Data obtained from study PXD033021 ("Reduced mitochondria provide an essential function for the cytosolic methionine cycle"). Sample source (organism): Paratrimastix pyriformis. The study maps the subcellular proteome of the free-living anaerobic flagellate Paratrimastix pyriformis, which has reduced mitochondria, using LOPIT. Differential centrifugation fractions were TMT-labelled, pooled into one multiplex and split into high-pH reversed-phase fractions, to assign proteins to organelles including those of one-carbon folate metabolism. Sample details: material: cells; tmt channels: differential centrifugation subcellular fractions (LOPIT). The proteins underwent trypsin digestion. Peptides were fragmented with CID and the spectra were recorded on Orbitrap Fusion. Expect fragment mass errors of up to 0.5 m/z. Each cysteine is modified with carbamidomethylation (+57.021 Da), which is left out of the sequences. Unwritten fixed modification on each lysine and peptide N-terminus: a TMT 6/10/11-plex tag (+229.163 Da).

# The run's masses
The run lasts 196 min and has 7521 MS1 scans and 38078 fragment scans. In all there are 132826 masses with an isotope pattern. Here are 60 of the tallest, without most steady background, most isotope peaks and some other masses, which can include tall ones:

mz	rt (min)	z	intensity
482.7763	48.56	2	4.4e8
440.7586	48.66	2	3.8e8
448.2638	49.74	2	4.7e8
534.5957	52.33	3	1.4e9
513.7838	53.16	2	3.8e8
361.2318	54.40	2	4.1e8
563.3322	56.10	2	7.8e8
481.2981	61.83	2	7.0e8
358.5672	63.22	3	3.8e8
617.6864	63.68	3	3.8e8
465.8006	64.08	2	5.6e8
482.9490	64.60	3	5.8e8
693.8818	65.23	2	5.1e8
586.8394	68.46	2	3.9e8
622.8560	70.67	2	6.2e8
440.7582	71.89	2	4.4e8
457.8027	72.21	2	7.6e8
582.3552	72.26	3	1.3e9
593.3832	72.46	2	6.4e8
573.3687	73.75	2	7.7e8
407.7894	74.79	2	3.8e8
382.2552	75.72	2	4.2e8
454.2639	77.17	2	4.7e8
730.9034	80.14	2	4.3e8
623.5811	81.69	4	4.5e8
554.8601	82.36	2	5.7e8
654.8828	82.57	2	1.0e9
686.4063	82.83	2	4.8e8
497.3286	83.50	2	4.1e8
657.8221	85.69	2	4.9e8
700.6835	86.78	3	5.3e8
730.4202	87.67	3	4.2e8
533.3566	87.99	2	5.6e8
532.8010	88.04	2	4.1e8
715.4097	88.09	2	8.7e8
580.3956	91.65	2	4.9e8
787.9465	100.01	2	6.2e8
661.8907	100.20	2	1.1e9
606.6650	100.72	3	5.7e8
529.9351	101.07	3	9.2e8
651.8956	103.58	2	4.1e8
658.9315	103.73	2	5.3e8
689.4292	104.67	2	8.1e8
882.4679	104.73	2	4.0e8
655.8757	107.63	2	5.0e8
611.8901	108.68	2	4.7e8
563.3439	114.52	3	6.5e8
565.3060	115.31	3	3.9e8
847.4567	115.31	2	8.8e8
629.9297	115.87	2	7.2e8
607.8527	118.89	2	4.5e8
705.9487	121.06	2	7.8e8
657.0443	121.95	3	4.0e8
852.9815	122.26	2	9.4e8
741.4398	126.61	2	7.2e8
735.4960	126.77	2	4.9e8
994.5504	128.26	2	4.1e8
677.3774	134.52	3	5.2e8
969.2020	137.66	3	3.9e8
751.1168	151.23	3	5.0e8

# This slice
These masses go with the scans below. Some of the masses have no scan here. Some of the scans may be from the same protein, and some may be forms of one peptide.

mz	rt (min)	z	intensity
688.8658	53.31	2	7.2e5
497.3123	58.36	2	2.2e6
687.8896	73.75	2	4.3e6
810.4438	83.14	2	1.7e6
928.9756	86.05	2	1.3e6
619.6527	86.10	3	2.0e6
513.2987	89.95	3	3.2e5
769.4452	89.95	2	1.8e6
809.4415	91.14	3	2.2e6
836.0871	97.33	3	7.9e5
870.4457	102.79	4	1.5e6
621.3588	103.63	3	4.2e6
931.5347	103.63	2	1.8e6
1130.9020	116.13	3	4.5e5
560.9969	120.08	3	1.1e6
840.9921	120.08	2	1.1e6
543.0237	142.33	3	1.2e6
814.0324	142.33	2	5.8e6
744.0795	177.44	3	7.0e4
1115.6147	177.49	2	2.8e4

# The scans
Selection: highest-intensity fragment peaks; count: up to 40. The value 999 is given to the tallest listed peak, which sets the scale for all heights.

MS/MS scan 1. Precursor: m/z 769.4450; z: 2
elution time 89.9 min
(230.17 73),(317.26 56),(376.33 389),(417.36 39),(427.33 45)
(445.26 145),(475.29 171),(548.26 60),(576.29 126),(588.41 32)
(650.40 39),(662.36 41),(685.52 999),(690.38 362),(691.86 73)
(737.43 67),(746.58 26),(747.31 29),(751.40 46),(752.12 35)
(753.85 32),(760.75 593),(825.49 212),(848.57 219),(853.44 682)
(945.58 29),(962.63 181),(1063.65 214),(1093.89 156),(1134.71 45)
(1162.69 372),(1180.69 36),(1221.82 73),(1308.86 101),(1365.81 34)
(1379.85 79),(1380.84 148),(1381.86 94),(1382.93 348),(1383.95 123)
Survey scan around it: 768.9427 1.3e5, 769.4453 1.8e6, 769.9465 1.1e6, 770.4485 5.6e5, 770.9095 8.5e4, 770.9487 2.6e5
Call: SQMNYPLVK (confident)
Protein: Dynein light chain (PAPYR_5726, A0ABQ8UH05)
Labelled peaks: b1 (317.26), y1 (376.33), a2 (417.36), b2-H2O (427.33), b2 (445.26), y2 (475.29), a3 (548.26), b3 (576.29), y3 (588.41), a4 (662.36), y4 (685.52), b4 (690.38), prec-H2O++ (760.75), a5 (825.49), y5 (848.57), b5 (853.44), y6-NH3 (945.58), y6 (962.63), b7 (1063.65), a8 (1134.71), b8 (1162.69), y8 (1221.82)

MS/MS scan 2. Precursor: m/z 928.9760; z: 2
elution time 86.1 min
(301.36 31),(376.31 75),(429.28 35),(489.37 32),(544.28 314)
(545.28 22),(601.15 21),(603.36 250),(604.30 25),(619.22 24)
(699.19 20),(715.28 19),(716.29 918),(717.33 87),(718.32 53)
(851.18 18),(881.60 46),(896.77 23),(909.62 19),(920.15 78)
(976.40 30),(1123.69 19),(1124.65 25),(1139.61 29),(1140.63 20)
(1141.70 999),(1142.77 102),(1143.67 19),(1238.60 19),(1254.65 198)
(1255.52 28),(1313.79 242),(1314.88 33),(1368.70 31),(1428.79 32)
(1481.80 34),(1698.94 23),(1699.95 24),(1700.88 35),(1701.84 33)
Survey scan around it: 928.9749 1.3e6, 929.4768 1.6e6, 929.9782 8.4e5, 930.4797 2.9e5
Call: AQDGDPYYDNLK (confident)
Protein: MAP/microtubule affinity-regulating kinase 3 (PAPYR_3677, A0ABQ8UQG4)
Labelled peaks: b1 (301.36), y1 (376.31), b2 (429.28), y2 (489.37), b3 (544.28), b3 13C (545.28), y3 (603.36), y3 13C (604.30), b5 (716.29), b5 13C (717.33), y5 (881.60), prec-H2O++ (920.15), b7 (976.40), y7-H2O (1123.69), y7-NH3 (1124.65), b8 (1139.61), b8 13C (1140.63), y7 (1141.70), y7 13C (1142.77), b9 (1254.65), b9 13C (1255.52), y9 (1313.79), y9 13C (1314.88), b10 (1368.70), y10 (1428.79), b11 (1481.80)

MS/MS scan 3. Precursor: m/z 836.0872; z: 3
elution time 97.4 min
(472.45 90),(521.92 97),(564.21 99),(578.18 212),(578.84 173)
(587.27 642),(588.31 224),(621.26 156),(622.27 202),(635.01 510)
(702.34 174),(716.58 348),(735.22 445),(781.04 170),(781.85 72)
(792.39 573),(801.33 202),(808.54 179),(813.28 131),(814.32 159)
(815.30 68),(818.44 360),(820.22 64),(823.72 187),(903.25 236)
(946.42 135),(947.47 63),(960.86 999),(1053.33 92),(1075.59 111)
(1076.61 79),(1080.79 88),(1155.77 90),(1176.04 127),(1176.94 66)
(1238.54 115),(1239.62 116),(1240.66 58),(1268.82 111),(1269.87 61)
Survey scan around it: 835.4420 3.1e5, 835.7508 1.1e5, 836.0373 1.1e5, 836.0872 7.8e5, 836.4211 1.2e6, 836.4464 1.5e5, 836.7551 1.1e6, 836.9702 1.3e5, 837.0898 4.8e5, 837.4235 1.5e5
Call: MARPEEVLLYEDEN(deam)GQVQR (confident)
Protein: Ribosomal protein L19 (PAPYR_10548, A0ABQ8U7J0)
Labelled peaks: b6++ (472.45), b7++ (521.92), y5 (587.27), b9++ (635.01), y6 (702.34), b10++ (716.58), b11++ (781.04), y7-H2O (813.28), y7-NH3 or b5 (814.32), y8 (946.42), y8 13C (947.47), b14++ (960.86), b16++ (1053.33), y9 (1075.59), y9 13C (1076.61), b8 (1155.77), y10 (1238.54), b9 (1268.82), b9 13C (1269.87)

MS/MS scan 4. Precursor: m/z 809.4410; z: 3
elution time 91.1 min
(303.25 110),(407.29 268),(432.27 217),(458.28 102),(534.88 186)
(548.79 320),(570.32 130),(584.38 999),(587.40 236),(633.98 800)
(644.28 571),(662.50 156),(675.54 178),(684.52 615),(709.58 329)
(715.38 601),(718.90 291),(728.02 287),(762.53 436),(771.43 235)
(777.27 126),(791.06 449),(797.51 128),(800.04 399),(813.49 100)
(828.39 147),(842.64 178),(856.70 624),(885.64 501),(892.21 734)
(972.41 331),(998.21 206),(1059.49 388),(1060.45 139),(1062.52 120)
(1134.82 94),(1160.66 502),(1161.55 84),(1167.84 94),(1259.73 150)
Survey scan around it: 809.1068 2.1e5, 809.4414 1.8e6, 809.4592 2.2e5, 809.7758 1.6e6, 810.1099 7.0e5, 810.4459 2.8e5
Call: KPEPWAVTSSGIAPDEQR (confident)
Protein: Uncharacterized protein (PAPYR_4271, A0ABQ8US37)
Labelled peaks: y2 (303.25), b3++ (407.29), y3 (432.27), b5++ (548.79), b6++ (584.38), b1 (587.40), b7++ (633.98), y5 (644.28), b2 (684.52), y6 (715.38), b9-H2O++ (718.90), b9++ (728.02), b10-H2O++ (762.53), b10++ (771.43), b11-H2O++ (791.06), b11++ (800.04), b3 (813.49), y7 (828.39), b12++ (856.70), y8 (885.64), b13++ (892.21), y9 (972.41), b15++ (998.21), y10 (1059.49), y10 13C (1060.45), b16++ (1062.52), y11 (1160.66), y11 13C (1161.55), b6 (1167.84), y12 (1259.73)

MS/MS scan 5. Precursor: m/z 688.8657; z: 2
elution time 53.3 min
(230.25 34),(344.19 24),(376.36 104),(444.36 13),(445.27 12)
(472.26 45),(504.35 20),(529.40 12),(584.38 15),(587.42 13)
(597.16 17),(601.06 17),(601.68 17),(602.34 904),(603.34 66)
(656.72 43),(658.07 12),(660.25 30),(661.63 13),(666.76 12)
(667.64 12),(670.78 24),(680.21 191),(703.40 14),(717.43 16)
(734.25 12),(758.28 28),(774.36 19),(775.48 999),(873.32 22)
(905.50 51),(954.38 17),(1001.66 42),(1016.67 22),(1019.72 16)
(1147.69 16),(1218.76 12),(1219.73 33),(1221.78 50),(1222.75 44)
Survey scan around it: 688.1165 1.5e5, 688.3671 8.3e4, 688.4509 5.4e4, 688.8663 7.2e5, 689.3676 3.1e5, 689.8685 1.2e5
Call: NQGMDPEK (confident)
Protein: Splicing factor Cactin (PAPYR_9748, A0ABQ8UEU6)
Labelled peaks: b1 (344.19), y1 (376.36), b2 (472.26), y3 (602.34), y3 13C (603.34), b4 (660.25), prec-H2O++ (680.21), b5-NH3 (758.28), b5 (775.48), y6 (905.50), b7 (1001.66), y7-NH3 (1016.67)

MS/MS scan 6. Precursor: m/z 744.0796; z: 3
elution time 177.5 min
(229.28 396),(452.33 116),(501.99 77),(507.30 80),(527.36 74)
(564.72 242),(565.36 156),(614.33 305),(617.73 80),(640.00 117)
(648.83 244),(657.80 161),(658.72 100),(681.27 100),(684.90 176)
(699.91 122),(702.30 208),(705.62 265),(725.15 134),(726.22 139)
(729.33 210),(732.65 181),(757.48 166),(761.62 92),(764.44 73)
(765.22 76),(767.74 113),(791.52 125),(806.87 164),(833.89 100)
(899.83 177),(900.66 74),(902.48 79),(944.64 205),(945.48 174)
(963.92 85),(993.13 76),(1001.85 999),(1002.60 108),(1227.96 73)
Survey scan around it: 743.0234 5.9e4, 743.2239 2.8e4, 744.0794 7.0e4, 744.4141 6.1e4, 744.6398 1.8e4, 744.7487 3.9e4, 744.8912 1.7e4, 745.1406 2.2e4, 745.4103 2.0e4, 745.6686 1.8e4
Call: LELNEATAGVSITTCVLPL (fairly confident)
Protein: Short chain dehydrogenase (PAPYR_5046, A0ABQ8UIF2)
Labelled peaks: y2 (229.28), b10++ (614.33), b12-H2O++ (705.62), b13++ (765.22), b14-H2O++ (806.87), b6 (899.83), b6 13C (900.66), b17++ (1001.85), b10 (1227.96)

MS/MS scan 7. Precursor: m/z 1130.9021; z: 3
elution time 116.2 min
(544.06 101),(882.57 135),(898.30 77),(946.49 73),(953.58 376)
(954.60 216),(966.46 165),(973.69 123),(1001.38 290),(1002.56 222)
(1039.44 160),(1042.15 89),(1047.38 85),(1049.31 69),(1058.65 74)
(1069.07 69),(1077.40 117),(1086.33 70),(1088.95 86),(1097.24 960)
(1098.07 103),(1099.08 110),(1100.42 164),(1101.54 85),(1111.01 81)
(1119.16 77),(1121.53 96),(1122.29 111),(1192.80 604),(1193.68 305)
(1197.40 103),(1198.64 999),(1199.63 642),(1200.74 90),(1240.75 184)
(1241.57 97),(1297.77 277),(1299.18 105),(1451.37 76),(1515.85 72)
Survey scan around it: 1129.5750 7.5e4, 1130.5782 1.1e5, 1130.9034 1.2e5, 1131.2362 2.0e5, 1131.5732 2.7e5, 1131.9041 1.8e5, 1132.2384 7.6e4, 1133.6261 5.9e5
Call: QGEPIQAPAAPGTEAESTEVPVNDAVLEDAR (fairly confident)
Protein: Splicing factor Cactin (PAPYR_9748, A0ABQ8UEU6)
Labelled peaks: b6 (882.57), b7 (953.58), b7 13C (954.60), y9 (1002.56), b19++ (1047.38), b20++ (1097.24), y21++ (1100.42), b9 (1121.53), b10 (1192.80), b10 13C (1193.68), y11 (1198.64), y11 13C (1199.63), y12 (1297.77), b27++ (1451.37), b28++ (1515.85)

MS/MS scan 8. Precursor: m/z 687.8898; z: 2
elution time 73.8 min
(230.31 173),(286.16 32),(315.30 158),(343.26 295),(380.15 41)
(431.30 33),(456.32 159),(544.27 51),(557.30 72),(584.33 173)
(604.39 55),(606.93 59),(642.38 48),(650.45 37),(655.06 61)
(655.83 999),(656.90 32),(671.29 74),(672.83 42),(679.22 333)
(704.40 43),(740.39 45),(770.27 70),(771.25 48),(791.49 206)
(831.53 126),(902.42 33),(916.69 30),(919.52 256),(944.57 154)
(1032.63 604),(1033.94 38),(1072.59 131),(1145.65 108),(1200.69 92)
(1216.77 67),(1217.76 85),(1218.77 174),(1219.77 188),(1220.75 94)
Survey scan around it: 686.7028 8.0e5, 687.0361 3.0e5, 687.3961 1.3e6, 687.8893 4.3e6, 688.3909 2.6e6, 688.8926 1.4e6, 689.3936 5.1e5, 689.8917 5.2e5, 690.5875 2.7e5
Call: ILQSCIQQR (confident)
Protein: Ribosomal protein L19 (PAPYR_10548, A0ABQ8U7J0)
Labelled peaks: y2-NH3 (286.16), a1 (315.30), b1 (343.26), y3 (431.30), b2 (456.32), y4 (544.27), b3 (584.33), b4 (671.29), prec-H2O++ (679.22), y5 (704.40), y6 (791.49), b5 (831.53), y7-NH3 (902.42), a6 (916.69), y7 (919.52), b6 (944.57), y8 (1032.63), b7 (1072.59), b8 (1200.69)

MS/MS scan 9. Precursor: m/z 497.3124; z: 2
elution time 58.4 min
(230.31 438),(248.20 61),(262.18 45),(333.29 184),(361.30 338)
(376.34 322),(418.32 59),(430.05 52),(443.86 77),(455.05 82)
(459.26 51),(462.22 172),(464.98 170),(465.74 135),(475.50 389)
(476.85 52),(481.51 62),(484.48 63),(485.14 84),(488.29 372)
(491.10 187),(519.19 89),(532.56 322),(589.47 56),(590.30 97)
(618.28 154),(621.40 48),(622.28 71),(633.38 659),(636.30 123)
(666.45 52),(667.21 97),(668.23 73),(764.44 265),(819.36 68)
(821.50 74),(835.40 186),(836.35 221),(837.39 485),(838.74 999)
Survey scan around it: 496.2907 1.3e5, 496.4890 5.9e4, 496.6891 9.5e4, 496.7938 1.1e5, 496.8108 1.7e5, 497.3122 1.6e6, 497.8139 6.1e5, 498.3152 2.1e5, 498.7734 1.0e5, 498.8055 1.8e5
Call: unknown

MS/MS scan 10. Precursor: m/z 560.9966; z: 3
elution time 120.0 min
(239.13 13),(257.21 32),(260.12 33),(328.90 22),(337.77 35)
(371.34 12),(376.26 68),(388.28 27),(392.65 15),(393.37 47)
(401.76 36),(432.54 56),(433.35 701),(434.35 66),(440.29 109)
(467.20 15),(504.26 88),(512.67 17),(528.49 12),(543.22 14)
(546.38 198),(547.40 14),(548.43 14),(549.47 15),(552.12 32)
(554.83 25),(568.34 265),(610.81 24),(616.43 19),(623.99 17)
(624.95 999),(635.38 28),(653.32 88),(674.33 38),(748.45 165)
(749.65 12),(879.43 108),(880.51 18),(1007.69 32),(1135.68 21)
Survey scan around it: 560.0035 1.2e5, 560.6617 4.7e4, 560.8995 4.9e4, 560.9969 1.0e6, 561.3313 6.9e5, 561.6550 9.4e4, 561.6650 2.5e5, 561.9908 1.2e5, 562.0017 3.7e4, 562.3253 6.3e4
Call: EIYLMQQLGK (confident)
Protein: MAP/microtubule affinity-regulating kinase 3 (PAPYR_3677, A0ABQ8UQG4)
Labelled peaks: y4++ (337.77), y1 (376.26), y5++ (401.76), y2 (433.35), y2 13C (434.35), b5++ (440.29), b6++ (504.26), y3 (546.38), y3 13C (547.40), b7++ (568.34), b8++ (624.95), b3 (635.38), b9++ (653.32), y4 (674.33), b4 (748.45), b5 (879.43), b5 13C (880.51), b6 (1007.69), b7 (1135.68)

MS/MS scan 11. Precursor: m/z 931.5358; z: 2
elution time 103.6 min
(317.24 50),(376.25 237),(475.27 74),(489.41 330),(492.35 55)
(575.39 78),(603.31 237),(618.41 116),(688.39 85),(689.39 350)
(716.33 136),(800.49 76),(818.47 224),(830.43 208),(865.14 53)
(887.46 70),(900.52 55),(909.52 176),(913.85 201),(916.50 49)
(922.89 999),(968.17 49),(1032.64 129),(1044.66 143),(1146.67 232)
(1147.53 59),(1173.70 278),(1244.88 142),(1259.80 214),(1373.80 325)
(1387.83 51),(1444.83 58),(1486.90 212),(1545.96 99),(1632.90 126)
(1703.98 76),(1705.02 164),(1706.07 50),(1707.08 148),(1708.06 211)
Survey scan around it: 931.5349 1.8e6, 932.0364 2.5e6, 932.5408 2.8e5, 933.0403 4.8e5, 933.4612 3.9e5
Call: STGQLNTLEAEIK (confident)
Protein: Splicing factor Cactin (PAPYR_9748, A0ABQ8UEU6)
Labelled peaks: b1 (317.24), y1 (376.25), b3 (475.27), y2 (489.41), a4 (575.39), b4 (603.31), y3 (618.41), a5 (688.39), y4 (689.39), b5 (716.33), y5-H2O (800.49), y5 (818.47), b6 (830.43), prec-H2O++ (922.89), y7 (1032.64), b8 (1044.66), y8 (1146.67), y8 13C (1147.53), b9 (1173.70), b10 (1244.88), y9 (1259.80), b11 (1373.80), y10 (1387.83), y11 (1444.83), b12 (1486.90), y12 (1545.96)

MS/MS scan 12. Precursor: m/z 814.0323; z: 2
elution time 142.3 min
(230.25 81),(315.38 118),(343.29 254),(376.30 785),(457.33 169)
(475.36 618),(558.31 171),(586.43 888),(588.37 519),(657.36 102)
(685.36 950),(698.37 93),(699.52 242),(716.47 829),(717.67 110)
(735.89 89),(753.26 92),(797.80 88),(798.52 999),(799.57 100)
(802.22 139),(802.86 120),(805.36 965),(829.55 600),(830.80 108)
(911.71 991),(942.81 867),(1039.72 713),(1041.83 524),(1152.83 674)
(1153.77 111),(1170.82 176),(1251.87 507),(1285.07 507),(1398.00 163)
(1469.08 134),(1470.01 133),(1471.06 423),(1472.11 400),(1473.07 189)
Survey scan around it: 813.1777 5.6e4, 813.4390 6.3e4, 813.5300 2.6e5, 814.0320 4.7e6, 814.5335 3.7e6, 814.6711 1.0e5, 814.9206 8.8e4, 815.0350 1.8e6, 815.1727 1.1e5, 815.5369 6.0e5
Call: LNEVLIQIVK (confident)
Protein: Ribosomal protein L19 (PAPYR_10548, A0ABQ8U7J0)
Labelled peaks: a1 (315.38), b1 (343.29), y1 (376.30), b2 (457.33), y2 (475.36), a3 (558.31), b3 (586.43), y3 (588.37), a4 (657.36), b4 (685.36), y4-H2O (698.37), y4-NH3 (699.52), y4 (716.47), b5 (798.52), b5 13C (799.57), prec-H2O++ (805.36), y5 (829.55), b6 (911.71), y6 (942.81), b7 (1039.72), y7 (1041.83), b8 (1152.83), b8 13C (1153.77), y8 (1170.82), b9 (1251.87), y9 (1285.07)

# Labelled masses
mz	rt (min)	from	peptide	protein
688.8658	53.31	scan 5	NQGMDPEK	Splicing factor Cactin (A0ABQ8UEU6)
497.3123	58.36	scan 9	unassigned	-
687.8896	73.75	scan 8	ILQSCIQQR	Ribosomal protein L19 (A0ABQ8U7J0)
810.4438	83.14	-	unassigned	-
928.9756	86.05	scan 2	AQDGDPYYDNLK	MAP/microtubule affinity-regulating kinase 3 (A0ABQ8UQG4)
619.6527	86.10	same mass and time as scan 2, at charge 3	AQDGDPYYDNLK	MAP/microtubule affinity-regulating kinase 3 (A0ABQ8UQG4)
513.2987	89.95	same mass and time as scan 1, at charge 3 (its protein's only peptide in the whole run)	SQMNYPLVK	Dynein light chain (A0ABQ8UH05) (rests on one peptide)
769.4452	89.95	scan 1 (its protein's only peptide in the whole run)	SQMNYPLVK	Dynein light chain (A0ABQ8UH05) (rests on one peptide)
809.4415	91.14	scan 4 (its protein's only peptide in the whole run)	KPEPWAVTSSGIAPDEQR	Uncharacterized protein (A0ABQ8US37) (rests on one peptide)
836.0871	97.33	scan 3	MARPEEVLLYEDEN(deam)GQVQR	Ribosomal protein L19 (A0ABQ8U7J0)
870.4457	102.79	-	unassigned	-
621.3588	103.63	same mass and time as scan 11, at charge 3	STGQLNTLEAEIK	Splicing factor Cactin (A0ABQ8UEU6)
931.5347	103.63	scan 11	STGQLNTLEAEIK	Splicing factor Cactin (A0ABQ8UEU6)
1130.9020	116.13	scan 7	QGEPIQAPAAPGTEAESTEVPVNDAVLEDAR	Splicing factor Cactin (A0ABQ8UEU6)
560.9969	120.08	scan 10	EIYLMQQLGK	MAP/microtubule affinity-regulating kinase 3 (A0ABQ8UQG4)
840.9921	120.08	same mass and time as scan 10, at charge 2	EIYLMQQLGK	MAP/microtubule affinity-regulating kinase 3 (A0ABQ8UQG4)
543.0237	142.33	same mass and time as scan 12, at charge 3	LNEVLIQIVK	Ribosomal protein L19 (A0ABQ8U7J0)
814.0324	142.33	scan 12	LNEVLIQIVK	Ribosomal protein L19 (A0ABQ8U7J0)
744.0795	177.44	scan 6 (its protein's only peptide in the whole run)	LELNEATAGVSITTCVLPL	Short chain dehydrogenase (A0ABQ8UIF2) (rests on one peptide)
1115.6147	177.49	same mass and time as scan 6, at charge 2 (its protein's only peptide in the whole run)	LELNEATAGVSITTCVLPL	Short chain dehydrogenase (A0ABQ8UIF2) (rests on one peptide)

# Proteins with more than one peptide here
- Scans 2 and 10: 2 peptides of MAP/microtubule affinity-regulating kinase 3 (PAPYR_3677, A0ABQ8UQG4). These scans cover residues 50-59 and 203-214 of its 441 residues.
- Scans 3, 8 and 12: 3 peptides of Ribosomal protein L19 (PAPYR_10548, A0ABQ8U7J0). These scans cover residues 70-78, 118-127 and 408-426 of its 2408 residues.
- Scans 5, 7 and 11: 3 peptides of Splicing factor Cactin (PAPYR_9748, A0ABQ8UEU6). These scans cover residues 76-83, 271-301 and 308-320 of its 633 residues.